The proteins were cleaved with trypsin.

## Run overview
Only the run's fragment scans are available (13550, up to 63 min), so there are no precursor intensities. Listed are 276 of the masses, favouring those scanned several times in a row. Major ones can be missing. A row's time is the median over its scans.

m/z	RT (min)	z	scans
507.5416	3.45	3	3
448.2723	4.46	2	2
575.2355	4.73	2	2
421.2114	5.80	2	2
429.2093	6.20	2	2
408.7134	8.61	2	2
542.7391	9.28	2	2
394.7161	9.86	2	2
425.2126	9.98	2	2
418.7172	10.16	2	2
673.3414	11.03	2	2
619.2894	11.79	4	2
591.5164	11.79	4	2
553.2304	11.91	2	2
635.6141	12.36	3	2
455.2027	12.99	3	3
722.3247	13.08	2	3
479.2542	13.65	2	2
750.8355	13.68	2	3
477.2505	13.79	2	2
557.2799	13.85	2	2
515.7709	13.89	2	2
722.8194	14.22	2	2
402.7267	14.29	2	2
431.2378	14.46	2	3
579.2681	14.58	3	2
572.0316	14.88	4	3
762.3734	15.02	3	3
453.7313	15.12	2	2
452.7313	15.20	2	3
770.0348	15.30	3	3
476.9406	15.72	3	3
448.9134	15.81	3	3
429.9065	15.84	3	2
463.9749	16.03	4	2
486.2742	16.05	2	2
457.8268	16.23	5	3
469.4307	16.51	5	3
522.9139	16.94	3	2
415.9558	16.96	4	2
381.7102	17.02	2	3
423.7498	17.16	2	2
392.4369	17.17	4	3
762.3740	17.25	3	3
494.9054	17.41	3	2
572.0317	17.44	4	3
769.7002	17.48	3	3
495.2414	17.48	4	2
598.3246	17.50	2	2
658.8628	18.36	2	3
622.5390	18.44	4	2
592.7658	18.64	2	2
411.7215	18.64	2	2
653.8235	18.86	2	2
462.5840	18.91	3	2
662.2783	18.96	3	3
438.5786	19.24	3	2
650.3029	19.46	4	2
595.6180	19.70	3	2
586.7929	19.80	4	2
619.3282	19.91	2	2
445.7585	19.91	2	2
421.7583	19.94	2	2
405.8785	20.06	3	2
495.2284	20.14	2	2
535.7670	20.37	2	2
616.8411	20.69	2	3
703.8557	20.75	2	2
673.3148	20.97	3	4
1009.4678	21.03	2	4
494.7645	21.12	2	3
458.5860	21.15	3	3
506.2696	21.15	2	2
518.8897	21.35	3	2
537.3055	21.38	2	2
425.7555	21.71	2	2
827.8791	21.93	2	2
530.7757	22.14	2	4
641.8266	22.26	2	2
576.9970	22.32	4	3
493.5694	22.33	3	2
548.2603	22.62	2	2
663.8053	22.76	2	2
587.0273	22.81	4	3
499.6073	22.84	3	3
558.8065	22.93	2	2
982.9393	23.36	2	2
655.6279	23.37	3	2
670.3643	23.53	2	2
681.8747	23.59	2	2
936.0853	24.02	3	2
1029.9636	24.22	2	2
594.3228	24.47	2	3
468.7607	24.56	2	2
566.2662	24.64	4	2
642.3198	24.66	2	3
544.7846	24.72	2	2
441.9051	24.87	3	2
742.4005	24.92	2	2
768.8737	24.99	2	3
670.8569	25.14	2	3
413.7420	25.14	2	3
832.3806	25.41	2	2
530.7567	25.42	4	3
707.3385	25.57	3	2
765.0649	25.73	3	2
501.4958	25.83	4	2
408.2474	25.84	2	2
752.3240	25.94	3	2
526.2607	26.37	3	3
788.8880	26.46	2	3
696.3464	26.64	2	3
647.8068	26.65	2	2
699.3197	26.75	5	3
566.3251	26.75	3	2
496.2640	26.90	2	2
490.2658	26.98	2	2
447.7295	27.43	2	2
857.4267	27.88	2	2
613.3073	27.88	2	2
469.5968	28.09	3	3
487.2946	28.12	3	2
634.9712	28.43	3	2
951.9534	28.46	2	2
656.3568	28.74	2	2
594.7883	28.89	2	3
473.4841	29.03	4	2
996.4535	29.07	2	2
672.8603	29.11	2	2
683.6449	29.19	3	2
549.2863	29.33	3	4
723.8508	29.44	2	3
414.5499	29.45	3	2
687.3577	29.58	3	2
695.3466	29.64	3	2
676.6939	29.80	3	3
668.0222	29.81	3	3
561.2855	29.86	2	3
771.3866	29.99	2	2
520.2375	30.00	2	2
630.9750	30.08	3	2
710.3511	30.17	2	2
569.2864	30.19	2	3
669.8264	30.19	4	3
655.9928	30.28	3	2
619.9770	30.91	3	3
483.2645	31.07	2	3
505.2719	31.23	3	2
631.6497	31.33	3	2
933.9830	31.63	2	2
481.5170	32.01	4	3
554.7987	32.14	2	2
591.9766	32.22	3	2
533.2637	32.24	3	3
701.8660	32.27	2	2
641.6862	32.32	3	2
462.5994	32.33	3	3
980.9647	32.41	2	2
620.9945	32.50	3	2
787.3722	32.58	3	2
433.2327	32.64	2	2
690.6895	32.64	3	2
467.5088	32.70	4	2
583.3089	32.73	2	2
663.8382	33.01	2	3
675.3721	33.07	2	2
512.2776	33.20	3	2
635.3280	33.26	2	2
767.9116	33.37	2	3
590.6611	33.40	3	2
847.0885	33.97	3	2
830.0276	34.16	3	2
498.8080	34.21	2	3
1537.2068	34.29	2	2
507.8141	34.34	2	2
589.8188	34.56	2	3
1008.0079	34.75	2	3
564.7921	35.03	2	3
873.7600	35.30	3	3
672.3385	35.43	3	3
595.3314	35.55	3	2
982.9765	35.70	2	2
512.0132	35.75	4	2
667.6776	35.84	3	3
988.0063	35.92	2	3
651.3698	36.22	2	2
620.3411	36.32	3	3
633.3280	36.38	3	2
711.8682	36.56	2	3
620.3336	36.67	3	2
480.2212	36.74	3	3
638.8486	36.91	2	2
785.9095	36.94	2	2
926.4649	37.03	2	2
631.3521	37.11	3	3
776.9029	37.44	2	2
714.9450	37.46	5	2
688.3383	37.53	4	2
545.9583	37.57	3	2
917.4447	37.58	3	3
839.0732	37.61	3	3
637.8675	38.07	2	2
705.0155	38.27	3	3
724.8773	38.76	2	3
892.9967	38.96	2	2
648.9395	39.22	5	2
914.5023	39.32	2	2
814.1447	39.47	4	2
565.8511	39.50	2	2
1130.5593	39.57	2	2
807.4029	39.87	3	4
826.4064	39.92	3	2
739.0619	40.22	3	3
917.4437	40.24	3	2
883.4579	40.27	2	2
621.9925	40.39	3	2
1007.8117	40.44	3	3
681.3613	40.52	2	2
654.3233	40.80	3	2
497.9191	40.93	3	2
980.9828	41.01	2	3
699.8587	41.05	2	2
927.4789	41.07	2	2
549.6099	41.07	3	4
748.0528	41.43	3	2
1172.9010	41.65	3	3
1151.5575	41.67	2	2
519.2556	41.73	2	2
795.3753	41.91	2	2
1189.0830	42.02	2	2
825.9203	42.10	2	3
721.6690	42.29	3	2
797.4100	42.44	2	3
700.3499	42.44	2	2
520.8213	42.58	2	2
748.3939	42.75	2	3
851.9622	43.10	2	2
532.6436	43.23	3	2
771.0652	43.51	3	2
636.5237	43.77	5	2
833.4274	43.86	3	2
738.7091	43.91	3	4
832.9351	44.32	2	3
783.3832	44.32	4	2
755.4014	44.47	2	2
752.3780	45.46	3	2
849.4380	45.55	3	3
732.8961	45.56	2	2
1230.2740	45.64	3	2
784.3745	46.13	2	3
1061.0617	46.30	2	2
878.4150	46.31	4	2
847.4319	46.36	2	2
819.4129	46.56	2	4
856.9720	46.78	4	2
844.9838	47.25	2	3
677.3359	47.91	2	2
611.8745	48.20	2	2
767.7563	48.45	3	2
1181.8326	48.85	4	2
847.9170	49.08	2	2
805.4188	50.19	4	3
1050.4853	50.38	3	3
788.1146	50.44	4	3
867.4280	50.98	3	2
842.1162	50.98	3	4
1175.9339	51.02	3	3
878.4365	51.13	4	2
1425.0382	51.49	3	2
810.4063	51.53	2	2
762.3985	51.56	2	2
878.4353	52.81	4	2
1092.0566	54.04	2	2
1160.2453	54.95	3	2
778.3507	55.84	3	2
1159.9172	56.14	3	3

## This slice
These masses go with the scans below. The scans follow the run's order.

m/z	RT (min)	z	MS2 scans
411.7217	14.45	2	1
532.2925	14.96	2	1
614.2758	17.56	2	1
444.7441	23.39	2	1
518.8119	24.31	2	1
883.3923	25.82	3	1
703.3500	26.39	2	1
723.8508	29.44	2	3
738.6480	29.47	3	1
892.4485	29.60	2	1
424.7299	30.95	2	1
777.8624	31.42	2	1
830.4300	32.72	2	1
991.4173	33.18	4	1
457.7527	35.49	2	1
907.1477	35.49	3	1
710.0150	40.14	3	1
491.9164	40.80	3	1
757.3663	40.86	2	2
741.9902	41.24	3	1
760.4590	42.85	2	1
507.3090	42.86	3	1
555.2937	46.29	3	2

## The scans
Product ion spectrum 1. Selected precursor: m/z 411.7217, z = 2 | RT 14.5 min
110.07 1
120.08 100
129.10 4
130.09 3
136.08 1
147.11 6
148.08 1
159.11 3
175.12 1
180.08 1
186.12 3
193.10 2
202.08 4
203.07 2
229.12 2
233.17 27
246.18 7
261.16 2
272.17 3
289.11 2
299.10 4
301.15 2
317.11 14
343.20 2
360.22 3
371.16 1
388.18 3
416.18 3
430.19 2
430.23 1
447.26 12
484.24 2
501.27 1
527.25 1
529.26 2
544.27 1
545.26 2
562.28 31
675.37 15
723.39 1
Assignment: FLDSNVK
Confidence: 0.99
Peak annotations: 120.08 = F immonium, 129.10 = y(1)-H2O, 130.09 = y(1)-NH3, 147.11 = y(1), 202.08 = int. SN, 203.07 = int. DS, 229.12 = int. LD, 233.17 = a(2), 246.18 = y(2), 261.16 = b(2), 299.10 = int. DSN-H2O, 301.15 = int. SNV, 317.11 = int. DSN, 343.20 = y(3)-NH3, 360.22 = y(3), 416.18 = int. DSNV, 430.19 = int. LDSN, 430.23 = y(4)-NH3, 447.26 = y(4), 544.27 = y(5)-H2O, 545.26 = y(5)-NH3, 562.28 = y(5), 675.37 = y(6)

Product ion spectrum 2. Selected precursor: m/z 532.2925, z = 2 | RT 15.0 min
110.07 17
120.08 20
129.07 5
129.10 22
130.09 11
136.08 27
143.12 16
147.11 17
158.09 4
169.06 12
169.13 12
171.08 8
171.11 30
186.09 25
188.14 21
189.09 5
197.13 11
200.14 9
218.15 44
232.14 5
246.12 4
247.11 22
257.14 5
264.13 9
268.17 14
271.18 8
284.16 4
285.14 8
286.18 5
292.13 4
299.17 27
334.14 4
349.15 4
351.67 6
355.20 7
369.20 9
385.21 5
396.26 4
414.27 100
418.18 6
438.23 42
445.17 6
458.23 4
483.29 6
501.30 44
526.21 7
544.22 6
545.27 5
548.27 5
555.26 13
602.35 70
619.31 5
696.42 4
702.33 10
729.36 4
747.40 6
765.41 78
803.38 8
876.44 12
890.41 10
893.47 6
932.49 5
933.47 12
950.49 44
Assignment: LGQYTSPVAK
Confidence: 0.99
Peak annotations: 129.10 = y(1)-H2O, 130.09 = y(1)-NH3, 136.08 = Y immonium, 143.12 = a(2), 147.11 = y(1), 158.09 = int. GQ-CO, 169.13 = int. PV-CO, 171.08 = int. TS-H2O, 171.11 = b(2), 186.09 = int. GQ, 189.09 = int. TS, 197.13 = int. PV, 200.14 = y(2)-H2O, 218.15 = y(2), 264.13 = int. QY-CO, 268.17 = int. PVA, 271.18 = a(3), 284.16 = int. SPV, 292.13 = int. QY, 299.17 = b(3), 349.15 = int. GQY, 355.20 = int. SPVA, 385.21 = int. TSPV, 396.26 = y(4)-H2O, 414.27 = y(4), 438.23 = y(8)-H2O++, 483.29 = y(5)-H2O, 501.30 = y(5), 545.27 = b(5)-H2O, 602.35 = y(6), 729.36 = b(7)-H2O, 747.40 = y(7)-H2O, 765.41 = y(7), 876.44 = y(8)-NH3, 893.47 = y(8), 932.49 = y(9)-H2O, 933.47 = y(9)-NH3, 950.49 = y(9)

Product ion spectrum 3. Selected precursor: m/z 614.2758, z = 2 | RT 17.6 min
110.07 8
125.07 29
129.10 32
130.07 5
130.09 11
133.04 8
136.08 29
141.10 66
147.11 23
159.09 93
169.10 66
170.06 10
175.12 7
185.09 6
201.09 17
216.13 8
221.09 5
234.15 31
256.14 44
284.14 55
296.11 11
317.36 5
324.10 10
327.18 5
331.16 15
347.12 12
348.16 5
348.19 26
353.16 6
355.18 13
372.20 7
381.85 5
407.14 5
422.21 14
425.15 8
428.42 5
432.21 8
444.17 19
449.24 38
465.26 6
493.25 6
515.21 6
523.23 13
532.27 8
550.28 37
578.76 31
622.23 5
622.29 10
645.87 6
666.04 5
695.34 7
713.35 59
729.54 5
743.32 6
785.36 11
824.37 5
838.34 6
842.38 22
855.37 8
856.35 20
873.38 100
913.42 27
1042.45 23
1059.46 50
Assignment: APWC(+57.02)YTTNSK
Confidence: 0.99
Peak annotations: 129.10 = y(1)-H2O, 130.09 = y(1)-NH3, 133.04 = C(cam) immonium, 136.08 = Y immonium, 141.10 = a(2), 147.11 = y(1), 159.09 = W immonium, 169.10 = b(2), 216.13 = y(2)-H2O, 234.15 = y(2), 256.14 = int. PW-CO, 284.14 = int. PW, 296.11 = int. C(+57.02)Y-CO, 324.10 = int. C(+57.02)Y, 327.18 = a(3), 331.16 = y(3)-NH3, 347.12 = int. WC(+57.02), 348.19 = y(3), 355.18 = b(3), 407.14 = int. C(+57.02)YT-H2O, 425.15 = int. C(+57.02)YT, 432.21 = y(4)-NH3, 444.17 = int. PWC(+57.02), 449.24 = y(4), 515.21 = b(4), 532.27 = y(5)-H2O, 550.28 = y(5), 578.76 = y(9)++, 695.34 = y(6)-H2O, 713.35 = y(6), 855.37 = y(7)-H2O, 856.35 = y(7)-NH3, 873.38 = y(7), 1059.46 = y(8)

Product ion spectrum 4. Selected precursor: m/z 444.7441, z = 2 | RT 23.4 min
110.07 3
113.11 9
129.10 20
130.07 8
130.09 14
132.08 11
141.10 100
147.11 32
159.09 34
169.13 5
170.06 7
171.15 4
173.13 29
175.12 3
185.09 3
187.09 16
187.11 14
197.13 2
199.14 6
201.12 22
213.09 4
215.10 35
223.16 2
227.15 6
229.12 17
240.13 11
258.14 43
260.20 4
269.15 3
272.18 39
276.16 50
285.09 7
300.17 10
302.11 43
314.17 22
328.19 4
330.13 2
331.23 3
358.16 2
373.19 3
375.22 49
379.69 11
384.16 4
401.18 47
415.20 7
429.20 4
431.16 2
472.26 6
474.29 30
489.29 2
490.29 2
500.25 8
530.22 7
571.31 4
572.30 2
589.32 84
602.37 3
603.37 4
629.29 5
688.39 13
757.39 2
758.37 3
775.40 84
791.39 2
Assignment: IWDVVEK
Confidence: 0.99
Peak annotations: 129.10 = y(1)-H2O, 130.09 = y(1)-NH3, 147.11 = y(1), 159.09 = W immonium, 171.15 = int. VV-CO, 187.11 = int. DV-CO, 199.14 = int. VV, 201.12 = int. VE-CO, 215.10 = int. DV, 229.12 = int. VE, 258.14 = y(2)-H2O, 272.18 = a(2), 276.16 = y(2), 300.17 = b(2), 302.11 = int. WD, 314.17 = int. DVV, 328.19 = int. VVE, 375.22 = y(3), 379.69 = y(6)-NH3++, 401.18 = int. WDV, 415.20 = b(3), 474.29 = y(4), 500.25 = int. WDVV, 571.31 = y(5)-H2O, 572.30 = y(5)-NH3, 589.32 = y(5), 757.39 = y(6)-H2O, 758.37 = y(6)-NH3, 775.40 = y(6)

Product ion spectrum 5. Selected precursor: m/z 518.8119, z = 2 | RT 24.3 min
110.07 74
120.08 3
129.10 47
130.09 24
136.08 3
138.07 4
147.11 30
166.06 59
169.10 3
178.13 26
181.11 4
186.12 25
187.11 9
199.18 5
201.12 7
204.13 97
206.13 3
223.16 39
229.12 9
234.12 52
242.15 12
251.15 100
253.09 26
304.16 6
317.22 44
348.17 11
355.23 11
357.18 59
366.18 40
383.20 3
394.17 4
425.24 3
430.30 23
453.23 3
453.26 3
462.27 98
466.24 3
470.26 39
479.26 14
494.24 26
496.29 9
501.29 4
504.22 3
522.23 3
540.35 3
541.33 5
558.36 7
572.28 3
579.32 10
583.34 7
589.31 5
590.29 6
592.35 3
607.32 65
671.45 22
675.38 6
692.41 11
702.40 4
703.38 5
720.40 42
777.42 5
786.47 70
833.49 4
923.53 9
Assignment: LHDLQLLGK
Confidence: 0.99
Peak annotations: 110.07 = H immonium, 129.10 = y(1)-H2O, 130.09 = y(1)-NH3, 147.11 = y(1), 186.12 = y(2)-H2O, 187.11 = y(2)-NH3, 201.12 = int. DL-CO, 204.13 = y(2), 223.16 = a(2), 229.12 = int. DL, 242.15 = int. LQ, 251.15 = b(2), 253.09 = int. HD, 304.16 = b(5)++, 317.22 = y(3), 348.17 = b(3)-H2O, 355.23 = int. LQL, 357.18 = int. DLQ, 366.18 = b(3), 430.30 = y(4), 453.26 = y(8)-H2O++, 462.27 = y(8)++, 470.26 = int. DLQL, 479.26 = b(4), 494.24 = int. HDLQ, 541.33 = y(5)-NH3, 558.36 = y(5), 579.32 = a(5), 589.31 = b(5)-H2O, 590.29 = b(5)-NH3, 607.32 = b(5), 671.45 = y(6), 692.41 = a(6), 702.40 = b(6)-H2O, 703.38 = b(6)-NH3, 720.40 = b(6), 786.47 = y(7), 833.49 = b(7), 923.53 = y(8)

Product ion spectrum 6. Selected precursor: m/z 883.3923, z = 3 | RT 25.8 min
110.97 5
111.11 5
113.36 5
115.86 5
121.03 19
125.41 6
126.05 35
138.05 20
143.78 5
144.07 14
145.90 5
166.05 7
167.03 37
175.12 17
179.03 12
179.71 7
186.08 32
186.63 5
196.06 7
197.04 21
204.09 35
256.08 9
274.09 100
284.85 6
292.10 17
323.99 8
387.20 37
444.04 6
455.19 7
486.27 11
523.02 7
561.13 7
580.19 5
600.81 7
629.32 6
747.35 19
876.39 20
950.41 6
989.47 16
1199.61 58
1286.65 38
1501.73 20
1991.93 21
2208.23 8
Assignment: SGGSTTSQSPLLETC(+57.02)VPDR with O-linked sugar of composition HexNAc1Hex1NeuAc1 (+656.228 Da); the site is not settled
Confidence: 0.90
Peak annotations: 138.05 = HexNAc fragment oxonium, 144.07 = HexNAc fragment oxonium, 175.12 = y(1), 186.08 = HexNAc-H2O oxonium, 204.09 = HexNAc oxonium, 274.09 = NeuAc-H2O oxonium, 292.10 = NeuAc oxonium, 387.20 = y(3), 486.27 = y(4), 747.35 = y(6), 876.39 = y(7), 989.47 = y(8), 1199.61 = y(10), 1286.65 = y(11), 1501.73 = y(13), 1991.93 = Y0

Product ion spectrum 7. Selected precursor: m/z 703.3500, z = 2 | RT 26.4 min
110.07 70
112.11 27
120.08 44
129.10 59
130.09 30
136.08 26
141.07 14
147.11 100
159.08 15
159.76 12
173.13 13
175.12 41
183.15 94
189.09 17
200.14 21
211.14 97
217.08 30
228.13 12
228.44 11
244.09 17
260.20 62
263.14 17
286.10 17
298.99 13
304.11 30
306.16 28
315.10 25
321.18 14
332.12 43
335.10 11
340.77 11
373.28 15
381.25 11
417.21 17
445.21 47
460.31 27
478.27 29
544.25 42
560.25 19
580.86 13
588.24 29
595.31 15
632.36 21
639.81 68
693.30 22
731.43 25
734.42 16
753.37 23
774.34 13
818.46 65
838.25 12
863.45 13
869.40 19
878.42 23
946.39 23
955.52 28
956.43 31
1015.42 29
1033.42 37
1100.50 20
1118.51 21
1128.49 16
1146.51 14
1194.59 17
Assignment: TDSFHSVGDSLLK
Confidence: 0.99
Peak annotations: 110.07 = H immonium, 120.08 = F immonium, 129.10 = y(1)-H2O, 130.09 = y(1)-NH3, 147.11 = y(1), 189.09 = a(2), 217.08 = b(2), 260.20 = y(2), 286.10 = b(3)-H2O, 304.11 = b(3), 373.28 = y(3), 460.31 = y(4), 478.27 = y(9)++, 560.25 = a(5), 588.24 = b(5), 595.31 = y(11)++, 632.36 = y(6), 731.43 = y(7), 774.34 = b(7), 818.46 = y(8), 946.39 = b(9), 955.52 = y(9), 1015.42 = b(10)-H2O, 1033.42 = b(10), 1118.51 = a(11), 1128.49 = b(11)-H2O, 1146.51 = b(11)

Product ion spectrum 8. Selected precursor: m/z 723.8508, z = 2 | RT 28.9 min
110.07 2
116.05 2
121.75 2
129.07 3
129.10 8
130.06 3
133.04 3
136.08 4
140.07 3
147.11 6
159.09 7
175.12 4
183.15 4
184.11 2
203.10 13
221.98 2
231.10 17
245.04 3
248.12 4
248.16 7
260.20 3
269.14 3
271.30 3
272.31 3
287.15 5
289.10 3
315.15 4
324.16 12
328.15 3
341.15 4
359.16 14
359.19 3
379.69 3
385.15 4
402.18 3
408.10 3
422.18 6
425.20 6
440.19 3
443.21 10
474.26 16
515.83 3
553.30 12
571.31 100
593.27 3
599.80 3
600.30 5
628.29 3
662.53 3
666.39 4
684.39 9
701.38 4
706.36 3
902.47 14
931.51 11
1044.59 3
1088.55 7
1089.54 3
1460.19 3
Assignment: TEQWSMLPPETK
Confidence: 0.99
Peak annotations: 129.10 = y(1)-H2O, 147.11 = y(1), 159.09 = W immonium, 203.10 = a(2), 231.10 = b(2), 248.16 = y(2), 287.15 = int. QW-CO, 315.15 = int. QW, 324.16 = int. PPE, 328.15 = int. PET, 341.15 = b(3)-H2O, 359.16 = b(3), 359.19 = y(3)-H2O, 402.18 = int. QWS, 425.20 = int. PPET, 474.26 = y(4), 553.30 = y(5)-H2O, 571.31 = y(5), 599.80 = y(10)-H2O++, 666.39 = y(6)-H2O, 684.39 = y(6), 902.47 = y(8), 1088.55 = y(9)

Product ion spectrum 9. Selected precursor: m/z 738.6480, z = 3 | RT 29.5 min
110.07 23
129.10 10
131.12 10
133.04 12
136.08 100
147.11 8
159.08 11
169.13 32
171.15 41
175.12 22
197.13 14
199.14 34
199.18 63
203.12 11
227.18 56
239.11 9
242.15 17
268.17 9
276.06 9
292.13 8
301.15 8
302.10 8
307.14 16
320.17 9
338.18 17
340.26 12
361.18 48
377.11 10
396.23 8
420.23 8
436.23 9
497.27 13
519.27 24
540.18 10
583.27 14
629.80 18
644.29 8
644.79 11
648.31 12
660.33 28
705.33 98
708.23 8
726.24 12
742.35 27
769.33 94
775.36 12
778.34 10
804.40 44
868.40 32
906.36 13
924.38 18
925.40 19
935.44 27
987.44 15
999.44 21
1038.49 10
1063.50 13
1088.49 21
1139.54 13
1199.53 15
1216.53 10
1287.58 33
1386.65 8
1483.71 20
Assignment: VVYTC(+57.02)DEGYQMVGEM(+15.99)NFR
Confidence: 0.90
Peak annotations: 133.04 = C(cam) immonium, 136.08 = Y immonium, 171.15 = a(2), 175.12 = y(1), 199.14 = b(2), 302.10 = int. DEG, 377.11 = int. TC(+57.02)D, 436.23 = y(3), 519.27 = y(4)-CH4SO, 540.18 = int. YTC(+57.02)D, 583.27 = y(4), 648.31 = y(5)-CH4SO, 705.33 = y(6)-CH4SO, 769.33 = y(6), 804.40 = y(7)-CH4SO, 868.40 = y(7), 906.36 = b(8)-H2O, 924.38 = b(8), 935.44 = y(8)-CH4SO, 999.44 = y(8), 1063.50 = y(9)-CH4SO

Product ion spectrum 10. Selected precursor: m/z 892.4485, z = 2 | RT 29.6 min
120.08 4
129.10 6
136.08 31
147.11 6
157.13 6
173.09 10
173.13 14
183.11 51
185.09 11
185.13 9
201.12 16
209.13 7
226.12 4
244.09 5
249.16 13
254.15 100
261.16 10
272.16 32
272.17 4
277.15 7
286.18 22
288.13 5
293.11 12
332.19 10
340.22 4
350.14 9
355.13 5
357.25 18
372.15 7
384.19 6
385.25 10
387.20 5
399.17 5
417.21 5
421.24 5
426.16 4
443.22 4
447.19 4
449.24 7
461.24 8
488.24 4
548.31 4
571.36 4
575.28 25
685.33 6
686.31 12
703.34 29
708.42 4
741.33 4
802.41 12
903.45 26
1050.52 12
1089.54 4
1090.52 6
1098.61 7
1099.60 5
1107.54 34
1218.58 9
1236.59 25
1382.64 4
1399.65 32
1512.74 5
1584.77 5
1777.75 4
Assignment: VTALYEGFTVQNEANK
Confidence: 0.99
Peak annotations: 120.08 = F immonium, 129.10 = y(1)-H2O, 136.08 = Y immonium, 147.11 = y(1), 157.13 = int. AL-CO, 173.09 = int. TA, 173.13 = a(2), 183.11 = b(2)-H2O, 185.13 = int. AL, 201.12 = b(2), 244.09 = int. NE, 249.16 = int. LY-CO, 254.15 = b(3)-H2O, 261.16 = y(2), 272.16 = b(3), 277.15 = int. LY, 286.18 = int. TAL, 293.11 = int. YE, 332.19 = y(3), 350.14 = int. YEG, 357.25 = a(4), 372.15 = int. QNE, 385.25 = b(4), 443.22 = y(4)-H2O, 449.24 = int. TALY, 461.24 = y(4), 548.31 = b(5), 575.28 = y(5), 685.33 = y(6)-H2O, 686.31 = y(6)-NH3, 703.34 = y(6), 802.41 = y(7), 903.45 = y(8), 1050.52 = y(9), 1089.54 = y(10)-H2O, 1090.52 = y(10)-NH3, 1107.54 = y(10), 1218.58 = y(11)-H2O, 1236.59 = y(11), 1399.65 = y(12), 1512.74 = y(13)

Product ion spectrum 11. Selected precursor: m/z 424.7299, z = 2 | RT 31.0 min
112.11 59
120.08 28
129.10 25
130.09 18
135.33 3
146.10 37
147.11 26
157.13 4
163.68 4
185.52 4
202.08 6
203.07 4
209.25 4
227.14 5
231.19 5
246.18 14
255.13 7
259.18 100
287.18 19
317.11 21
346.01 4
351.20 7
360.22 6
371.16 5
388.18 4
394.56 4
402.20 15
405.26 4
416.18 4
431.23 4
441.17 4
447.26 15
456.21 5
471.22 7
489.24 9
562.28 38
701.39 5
Assignment: unassigned

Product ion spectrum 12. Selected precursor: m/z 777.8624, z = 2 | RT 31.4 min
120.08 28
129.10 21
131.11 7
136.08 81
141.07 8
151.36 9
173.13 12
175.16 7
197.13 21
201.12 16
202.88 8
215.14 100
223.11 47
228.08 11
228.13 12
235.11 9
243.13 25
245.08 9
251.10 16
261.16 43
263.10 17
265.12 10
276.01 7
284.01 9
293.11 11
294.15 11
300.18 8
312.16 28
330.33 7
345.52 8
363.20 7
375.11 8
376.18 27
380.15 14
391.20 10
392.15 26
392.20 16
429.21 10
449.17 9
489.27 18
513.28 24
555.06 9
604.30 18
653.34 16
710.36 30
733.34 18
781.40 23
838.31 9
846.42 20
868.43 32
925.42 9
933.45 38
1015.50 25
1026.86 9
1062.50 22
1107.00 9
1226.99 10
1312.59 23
Assignment: ELSYESLEDLN(+0.98)NK
Confidence: 0.95
Peak annotations: 129.10 = y(1)-H2O, 136.08 = Y immonium, 173.13 = int. LS-CO, 201.12 = int. LS, 215.14 = a(2), 223.11 = int. SY-CO, 243.13 = b(2), 245.08 = int. ED, 251.10 = int. SY, 261.16 = y(2), 265.12 = int. YE-CO, 293.11 = int. YE, 312.16 = b(3)-H2O, 376.18 = y(3), 380.15 = int. SYE, 489.27 = y(4), 604.30 = y(5), 733.34 = y(6), 846.42 = y(7), 933.45 = y(8), 1062.50 = y(9), 1312.59 = y(11)

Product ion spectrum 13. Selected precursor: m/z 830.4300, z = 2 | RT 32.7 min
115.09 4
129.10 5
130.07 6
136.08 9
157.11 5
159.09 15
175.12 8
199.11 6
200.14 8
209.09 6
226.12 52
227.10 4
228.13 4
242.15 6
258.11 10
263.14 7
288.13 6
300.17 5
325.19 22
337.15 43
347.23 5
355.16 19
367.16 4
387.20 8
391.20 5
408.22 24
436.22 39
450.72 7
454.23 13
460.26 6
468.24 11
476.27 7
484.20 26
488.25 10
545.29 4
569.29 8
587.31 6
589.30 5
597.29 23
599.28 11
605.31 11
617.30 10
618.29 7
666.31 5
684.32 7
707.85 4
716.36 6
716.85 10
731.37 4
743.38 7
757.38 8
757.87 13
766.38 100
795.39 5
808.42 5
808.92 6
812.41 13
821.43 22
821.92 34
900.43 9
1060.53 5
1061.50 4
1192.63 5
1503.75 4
Assignment: RTEVLTSLYEEAVK with a sodium ion in place of a proton (+21.982 Da) (unlocalised)
Confidence: 0.75
Not ruled out: none of these (confidence 0.25)
Peak annotations: 129.10 = y(1)-H2O, 136.08 = Y immonium, 387.20 = b(3), 468.24 = y(4), 597.29 = y(5), 707.85 = b(12)++, 743.38 = y(13)-H2O++, 757.38 = b(13)++, 821.43 = parent-H2O++, 821.92 = parent-NH3++, 1192.63 = b(10), 1503.75 = y(13)

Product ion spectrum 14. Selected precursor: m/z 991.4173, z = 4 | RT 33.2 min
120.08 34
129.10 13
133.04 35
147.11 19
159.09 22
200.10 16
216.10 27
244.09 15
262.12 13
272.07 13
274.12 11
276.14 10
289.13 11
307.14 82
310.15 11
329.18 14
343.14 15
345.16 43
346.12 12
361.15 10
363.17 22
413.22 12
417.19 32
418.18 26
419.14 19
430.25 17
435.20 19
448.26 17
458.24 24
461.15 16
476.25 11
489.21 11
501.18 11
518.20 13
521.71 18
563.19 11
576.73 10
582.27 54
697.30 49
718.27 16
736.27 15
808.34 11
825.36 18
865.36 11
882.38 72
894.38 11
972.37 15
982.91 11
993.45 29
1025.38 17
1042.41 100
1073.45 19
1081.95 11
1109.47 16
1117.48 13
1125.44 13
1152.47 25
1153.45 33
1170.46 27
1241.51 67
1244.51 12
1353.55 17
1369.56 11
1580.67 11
Assignment: FGGTIC(+57.02)SGNVWDQASC(+57.02)HSPTAC(+57.02)LSQAQC(+57.02)GQDFQC(+57.02)K
Confidence: 0.99
Peak annotations: 120.08 = F immonium, 129.10 = y(1)-H2O, 133.04 = C(cam) immonium, 147.11 = y(1), 159.09 = W immonium, 200.10 = int. QA, 216.10 = int. SQ, 244.09 = int. DQ, 262.12 = b(3), 274.12 = int. IC(+57.02), 276.14 = int. FQ, 289.13 = y(2)-H2O, 307.14 = y(2), 329.18 = int. LSQ, 343.14 = int. IC(+57.02)S-H2O, 345.16 = b(4)-H2O, 346.12 = int. QC(+57.02)G, 361.15 = int. IC(+57.02)S, 363.17 = b(4), 417.19 = y(3)-H2O, 418.18 = y(3)-NH3, 419.14 = int. C(+57.02)SGN, 435.20 = y(3), 448.26 = a(5), 458.24 = b(5)-H2O, 461.15 = int. C(+57.02)GQD, 476.25 = b(5), 489.21 = int. C(+57.02)LSQ, 521.71 = y(8)++, 576.73 = y(9)-H2O++, 582.27 = y(4), 697.30 = y(5), 808.34 = y(6)-NH3, 825.36 = y(6), 865.36 = y(14)++, 882.38 = y(7), 894.38 = b(9), 982.91 = b(18)++, 993.45 = b(10), 1025.38 = y(8)-NH3, 1042.41 = y(8), 1073.45 = b(20)-NH3++, 1081.95 = b(20)++, 1117.48 = b(21)++, 1153.45 = y(9)-NH3, 1170.46 = y(9), 1241.51 = y(10), 1369.56 = y(11)

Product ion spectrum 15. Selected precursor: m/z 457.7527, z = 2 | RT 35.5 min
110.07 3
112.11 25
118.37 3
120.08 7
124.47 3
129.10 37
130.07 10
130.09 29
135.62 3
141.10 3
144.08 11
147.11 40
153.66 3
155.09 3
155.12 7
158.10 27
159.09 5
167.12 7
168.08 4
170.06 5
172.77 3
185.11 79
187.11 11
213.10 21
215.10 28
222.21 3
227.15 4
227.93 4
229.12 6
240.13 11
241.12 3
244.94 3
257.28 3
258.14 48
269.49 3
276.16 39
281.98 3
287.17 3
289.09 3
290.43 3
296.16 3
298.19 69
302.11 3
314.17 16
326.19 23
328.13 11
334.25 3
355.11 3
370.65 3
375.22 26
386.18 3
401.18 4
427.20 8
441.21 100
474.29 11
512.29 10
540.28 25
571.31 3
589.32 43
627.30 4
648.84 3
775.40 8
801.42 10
Against scan 4, the neutral mass is about 26.02 Da heavier. Recurring here: that scan's y(1), y(2), y(3), y(4), y(5) and y(6). Moved by the same mass: that scan's b(2) to 326.19, b(3) to 441.21.
Assignment: (+26.02)-IWDVVEK
Confidence: 0.90
Peak annotations: 112.11 = a(1), 129.10 = y(1)-H2O, 130.09 = y(1)-NH3, 147.11 = y(1), 159.09 = W immonium, 187.11 = int. DV-CO, 215.10 = int. DV, 229.12 = int. VE, 258.14 = y(2)-H2O, 276.16 = y(2), 298.19 = a(2), 302.11 = int. WD, 314.17 = int. DVV, 326.19 = b(2), 375.22 = y(3), 401.18 = int. WDV, 441.21 = b(3), 474.29 = y(4), 512.29 = a(4), 540.28 = b(4), 571.31 = y(5)-H2O, 589.32 = y(5), 775.40 = y(6)

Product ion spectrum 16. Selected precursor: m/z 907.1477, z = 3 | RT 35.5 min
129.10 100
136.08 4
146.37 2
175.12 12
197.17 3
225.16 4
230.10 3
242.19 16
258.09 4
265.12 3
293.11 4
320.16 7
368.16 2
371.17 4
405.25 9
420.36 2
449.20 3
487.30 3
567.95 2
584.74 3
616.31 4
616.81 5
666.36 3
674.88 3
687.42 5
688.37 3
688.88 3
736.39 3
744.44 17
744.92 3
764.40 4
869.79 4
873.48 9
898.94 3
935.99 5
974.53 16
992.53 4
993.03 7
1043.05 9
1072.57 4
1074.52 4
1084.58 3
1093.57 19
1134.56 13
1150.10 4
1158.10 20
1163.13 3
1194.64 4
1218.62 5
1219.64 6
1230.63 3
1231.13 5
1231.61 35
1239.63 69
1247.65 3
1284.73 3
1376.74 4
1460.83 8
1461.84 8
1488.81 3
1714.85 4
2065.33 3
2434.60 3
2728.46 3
Assignment: LKYETTIRPIC(+57.02)LPC(+57.02)TEGSIQALR
Confidence: 0.99
Peak annotations: 136.08 = Y immonium, 175.12 = y(1), 225.16 = b(2)-NH3, 230.10 = int. PC(+57.02)-CO, 242.19 = b(2), 258.09 = int. PC(+57.02), 265.12 = int. YE-CO, 293.11 = int. YE, 371.17 = int. PIC(+57.02), 405.25 = b(3), 487.30 = y(4), 616.31 = y(11)++, 616.81 = y(11)++ M+1, 687.42 = y(6), 688.37 = b(11)++, 688.88 = b(11)++ M+1, 736.39 = b(6), 744.44 = y(7), 744.92 = b(12)++, 873.48 = y(8), 935.99 = y(16)++, 974.53 = y(9), 992.53 = y(17)++, 993.03 = y(17)++ M+1, 1043.05 = y(18)++, 1084.58 = y(19)-H2O++, 1093.57 = y(19)++, 1134.56 = y(10), 1158.10 = y(20)++, 1230.63 = y(21)-H2O++, 1231.13 = y(21)-NH3++, 1231.61 = y(11), 1239.63 = y(21)++, 1460.83 = a(12), 1461.84 = a(12) M+1, 1488.81 = b(12), 1714.85 = y(15)

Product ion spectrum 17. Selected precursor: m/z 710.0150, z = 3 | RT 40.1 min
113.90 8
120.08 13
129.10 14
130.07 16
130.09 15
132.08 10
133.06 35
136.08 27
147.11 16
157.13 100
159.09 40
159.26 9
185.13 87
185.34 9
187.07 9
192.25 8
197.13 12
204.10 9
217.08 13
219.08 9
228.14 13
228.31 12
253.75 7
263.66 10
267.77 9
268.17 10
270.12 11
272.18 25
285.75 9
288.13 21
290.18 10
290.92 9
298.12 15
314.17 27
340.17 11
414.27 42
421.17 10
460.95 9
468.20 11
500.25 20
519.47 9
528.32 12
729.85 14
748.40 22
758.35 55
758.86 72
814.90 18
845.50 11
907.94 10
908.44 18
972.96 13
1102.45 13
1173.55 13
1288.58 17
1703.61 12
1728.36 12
Assignment: ALEWLGGIDTGGSTGYNPGLK plus a sodium ion in place of a proton (+21.982 Da), site not determined
Confidence: 0.90
Peak annotations: 129.10 = y(1)-H2O, 130.09 = y(1)-NH3, 136.08 = Y immonium, 147.11 = y(1), 157.13 = a(2), 159.09 = W immonium, 185.13 = b(2), 228.14 = int. LGG, 268.17 = int. PGL, 314.17 = b(3), 414.27 = y(4), 500.25 = b(4), 528.32 = y(5), 729.85 = y(15)++, 748.40 = y(7), 758.35 = y(16)++, 758.86 = y(16)++ M+1, 814.90 = y(17)++, 907.94 = y(18)++, 908.44 = y(18)++ M+1, 1288.58 = y(13)

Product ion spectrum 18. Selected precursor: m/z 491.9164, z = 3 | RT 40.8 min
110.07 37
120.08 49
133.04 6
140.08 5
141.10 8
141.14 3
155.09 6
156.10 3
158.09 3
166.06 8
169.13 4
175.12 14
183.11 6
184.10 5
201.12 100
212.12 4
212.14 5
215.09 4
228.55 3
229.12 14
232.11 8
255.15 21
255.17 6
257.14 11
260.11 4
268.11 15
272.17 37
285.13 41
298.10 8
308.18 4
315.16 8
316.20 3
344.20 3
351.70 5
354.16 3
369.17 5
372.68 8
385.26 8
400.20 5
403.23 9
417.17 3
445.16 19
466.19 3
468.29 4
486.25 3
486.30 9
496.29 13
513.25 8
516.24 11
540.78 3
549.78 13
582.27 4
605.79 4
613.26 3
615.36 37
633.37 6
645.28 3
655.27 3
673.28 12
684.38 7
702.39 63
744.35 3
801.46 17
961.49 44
Assignment: unknown

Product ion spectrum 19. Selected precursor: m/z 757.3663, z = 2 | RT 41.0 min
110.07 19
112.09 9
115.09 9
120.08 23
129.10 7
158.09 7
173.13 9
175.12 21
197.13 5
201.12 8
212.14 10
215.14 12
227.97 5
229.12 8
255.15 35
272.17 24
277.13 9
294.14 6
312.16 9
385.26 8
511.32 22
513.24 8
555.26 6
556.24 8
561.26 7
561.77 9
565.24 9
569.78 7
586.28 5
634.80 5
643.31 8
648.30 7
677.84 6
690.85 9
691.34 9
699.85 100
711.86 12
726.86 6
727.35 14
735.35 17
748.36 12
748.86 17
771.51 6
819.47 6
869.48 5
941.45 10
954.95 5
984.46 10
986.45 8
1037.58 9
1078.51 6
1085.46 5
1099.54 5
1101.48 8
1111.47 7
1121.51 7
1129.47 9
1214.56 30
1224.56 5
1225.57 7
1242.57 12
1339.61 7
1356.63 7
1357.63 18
Assignment: no peptide assigned

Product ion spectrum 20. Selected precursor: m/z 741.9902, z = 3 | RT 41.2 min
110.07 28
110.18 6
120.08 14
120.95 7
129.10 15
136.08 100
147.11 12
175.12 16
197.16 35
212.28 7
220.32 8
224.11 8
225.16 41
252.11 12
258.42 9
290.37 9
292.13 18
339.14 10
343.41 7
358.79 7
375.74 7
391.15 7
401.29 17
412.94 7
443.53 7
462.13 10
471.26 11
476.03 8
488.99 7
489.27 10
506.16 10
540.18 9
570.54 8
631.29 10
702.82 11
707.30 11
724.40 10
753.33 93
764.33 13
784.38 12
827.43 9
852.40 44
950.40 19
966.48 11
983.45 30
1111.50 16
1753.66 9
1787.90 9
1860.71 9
Assignment: (+26.02)-VVYTC(+57.02)DEGYQMVGEMNFR
Confidence: 0.85
Not ruled out: none of these (confidence 0.15)
Peak annotations: 120.08 = F immonium, 136.08 = Y immonium, 175.12 = y(1), 197.16 = a(2), 225.16 = b(2), 292.13 = int. YQ, 462.13 = int. C(+57.02)DEG, 471.26 = b(4)-H2O, 489.27 = b(4), 506.16 = int. TC(+57.02)DE, 540.18 = int. YTC(+57.02)D, 631.29 = b(5)-H2O, 753.33 = y(6), 764.33 = b(6), 852.40 = y(7), 950.40 = b(8), 983.45 = y(8), 1111.50 = y(9)

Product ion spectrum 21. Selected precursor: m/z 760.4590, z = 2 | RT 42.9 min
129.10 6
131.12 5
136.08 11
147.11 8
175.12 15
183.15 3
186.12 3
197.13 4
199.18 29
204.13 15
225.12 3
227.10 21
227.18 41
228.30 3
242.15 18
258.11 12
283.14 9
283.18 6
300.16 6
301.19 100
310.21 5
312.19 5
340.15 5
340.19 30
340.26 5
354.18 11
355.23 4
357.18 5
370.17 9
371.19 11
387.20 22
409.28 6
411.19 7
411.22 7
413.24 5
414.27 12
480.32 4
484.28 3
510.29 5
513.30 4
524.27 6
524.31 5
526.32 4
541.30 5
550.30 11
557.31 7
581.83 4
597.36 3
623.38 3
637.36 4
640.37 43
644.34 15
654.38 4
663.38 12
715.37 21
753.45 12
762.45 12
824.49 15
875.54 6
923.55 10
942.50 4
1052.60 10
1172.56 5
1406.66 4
Assignment: LLLQEVALPEIPGK
Confidence: 0.99
Peak annotations: 129.10 = y(1)-H2O, 147.11 = y(1), 186.12 = y(2)-H2O, 199.18 = a(2), 204.13 = y(2), 227.10 = int. PE, 227.18 = b(2), 242.15 = int. LQ, 258.11 = int. QE, 283.18 = y(3)-H2O, 300.16 = int. EVA, 301.19 = y(3), 340.19 = int. LPE, 340.26 = b(3), 355.23 = int. LLQ, 357.18 = int. QEV, 371.19 = int. LQE, 411.22 = int. ALPE, 413.24 = int. EVAL, 414.27 = y(4), 484.28 = int. LLQE, 581.83 = y(11)-H2O++, 597.36 = b(5), 640.37 = y(6), 753.45 = y(7), 824.49 = y(8), 923.55 = y(9), 1052.60 = y(10)

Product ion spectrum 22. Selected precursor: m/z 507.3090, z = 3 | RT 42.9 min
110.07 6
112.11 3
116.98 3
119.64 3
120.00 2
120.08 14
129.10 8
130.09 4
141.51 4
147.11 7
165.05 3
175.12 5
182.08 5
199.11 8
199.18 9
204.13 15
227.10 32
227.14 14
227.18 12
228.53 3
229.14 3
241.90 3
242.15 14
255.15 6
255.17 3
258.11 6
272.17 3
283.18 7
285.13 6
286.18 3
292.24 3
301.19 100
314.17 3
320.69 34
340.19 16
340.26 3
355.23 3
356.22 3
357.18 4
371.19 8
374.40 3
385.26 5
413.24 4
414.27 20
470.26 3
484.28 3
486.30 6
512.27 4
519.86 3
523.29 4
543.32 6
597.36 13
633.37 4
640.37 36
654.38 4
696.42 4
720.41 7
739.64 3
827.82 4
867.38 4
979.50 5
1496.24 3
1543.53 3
Same neutral mass as scan 21, at another charge and at about the same time. Shared peaks include scan 21's b(2), b(3), b(5), y(1), y(2), y(3), y(4) and y(6).
Assignment: LLLQEVALPEIPGK
Confidence: 0.99
Peak annotations: 129.10 = y(1)-H2O, 130.09 = y(1)-NH3, 147.11 = y(1), 199.11 = int. PE-CO, 199.18 = a(2), 204.13 = y(2), 227.10 = int. PE, 227.18 = b(2), 242.15 = int. LQ, 258.11 = int. QE, 283.18 = y(3)-H2O, 301.19 = y(3), 320.69 = y(6)++, 340.19 = int. LPE, 340.26 = b(3), 355.23 = int. LLQ, 357.18 = int. QEV, 371.19 = int. LQE, 413.24 = int. EVAL, 414.27 = y(4), 470.26 = int. LQEV, 484.28 = int. LLQE, 543.32 = y(5), 597.36 = b(5), 640.37 = y(6), 696.42 = b(6)

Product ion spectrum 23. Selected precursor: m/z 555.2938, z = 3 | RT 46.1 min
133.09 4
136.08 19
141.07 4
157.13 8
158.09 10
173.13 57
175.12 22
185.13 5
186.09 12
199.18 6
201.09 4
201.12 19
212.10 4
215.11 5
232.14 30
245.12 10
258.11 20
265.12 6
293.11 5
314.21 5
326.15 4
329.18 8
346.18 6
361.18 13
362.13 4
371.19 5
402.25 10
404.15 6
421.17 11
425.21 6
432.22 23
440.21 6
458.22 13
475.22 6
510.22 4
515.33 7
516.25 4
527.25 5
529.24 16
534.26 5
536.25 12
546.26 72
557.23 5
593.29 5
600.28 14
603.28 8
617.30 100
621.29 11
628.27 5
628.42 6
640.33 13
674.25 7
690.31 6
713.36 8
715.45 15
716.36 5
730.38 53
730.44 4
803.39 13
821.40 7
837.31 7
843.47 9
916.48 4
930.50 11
Assignment: SLQEYLSILANAEGR
Confidence: 0.99
Peak annotations: 136.08 = Y immonium, 157.13 = int. LA-CO, 158.09 = y(1)-NH3, 173.13 = a(2), 175.12 = y(1), 185.13 = int. LA, 186.09 = int. AN, 201.09 = int. AE, 201.12 = b(2), 215.11 = y(2)-NH3, 232.14 = y(2), 258.11 = int. QE, 265.12 = int. EY-CO, 293.11 = int. EY, 314.21 = int. LSI, 329.18 = b(3), 361.18 = y(3), 371.19 = int. LQE, 421.17 = int. QEY, 432.22 = y(4), 440.21 = b(4)-H2O, 458.22 = b(4), 529.24 = y(5)-NH3, 534.26 = int. LQEY, 546.26 = y(5), 593.29 = a(5), 600.28 = y(6)-NH3, 603.28 = b(5)-H2O, 617.30 = y(6), 621.29 = b(5), 713.36 = y(7)-NH3, 716.36 = b(6)-H2O, 730.38 = y(7), 803.39 = b(7)-H2O, 821.40 = b(7), 843.47 = y(8), 916.48 = b(8)-H2O, 930.50 = y(9)

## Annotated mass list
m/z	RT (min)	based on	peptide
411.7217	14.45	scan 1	FLDSNVK
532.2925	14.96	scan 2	LGQYTSPVAK
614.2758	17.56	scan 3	APWC(+57.02)YTTNSK
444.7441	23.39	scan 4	IWDVVEK
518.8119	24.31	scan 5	LHDLQLLGK
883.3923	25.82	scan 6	SGGSTTSQSPLLETC(+57.02)VPDR and O-linked sugar of composition HexNAc1Hex1NeuAc1 (+656.228 Da), position not fixed by the fragments
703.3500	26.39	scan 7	TDSFHSVGDSLLK
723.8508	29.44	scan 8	TEQWSMLPPETK
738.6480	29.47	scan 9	VVYTC(+57.02)DEGYQMVGEM(+15.99)NFR
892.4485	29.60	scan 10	VTALYEGFTVQNEANK
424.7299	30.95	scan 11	not assigned
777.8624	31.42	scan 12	ELSYESLEDLN(+0.98)NK
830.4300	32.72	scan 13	RTEVLTSLYEEAVK with a sodium ion in place of a proton (+21.982 Da); the site is not settled (uncertain)
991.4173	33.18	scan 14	FGGTIC(+57.02)SGNVWDQASC(+57.02)HSPTAC(+57.02)LSQAQC(+57.02)GQDFQC(+57.02)K
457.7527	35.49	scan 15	(+26.02)-IWDVVEK
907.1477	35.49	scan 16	LKYETTIRPIC(+57.02)LPC(+57.02)TEGSIQALR
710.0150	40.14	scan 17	ALEWLGGIDTGGSTGYNPGLK plus a sodium ion in place of a proton (+21.982 Da), site not determined
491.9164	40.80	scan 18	not assigned
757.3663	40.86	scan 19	not assigned
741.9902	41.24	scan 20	(+26.02)-VVYTC(+57.02)DEGYQMVGEMNFR
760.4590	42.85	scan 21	LLLQEVALPEIPGK
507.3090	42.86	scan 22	LLLQEVALPEIPGK
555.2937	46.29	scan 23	SLQEYLSILANAEGR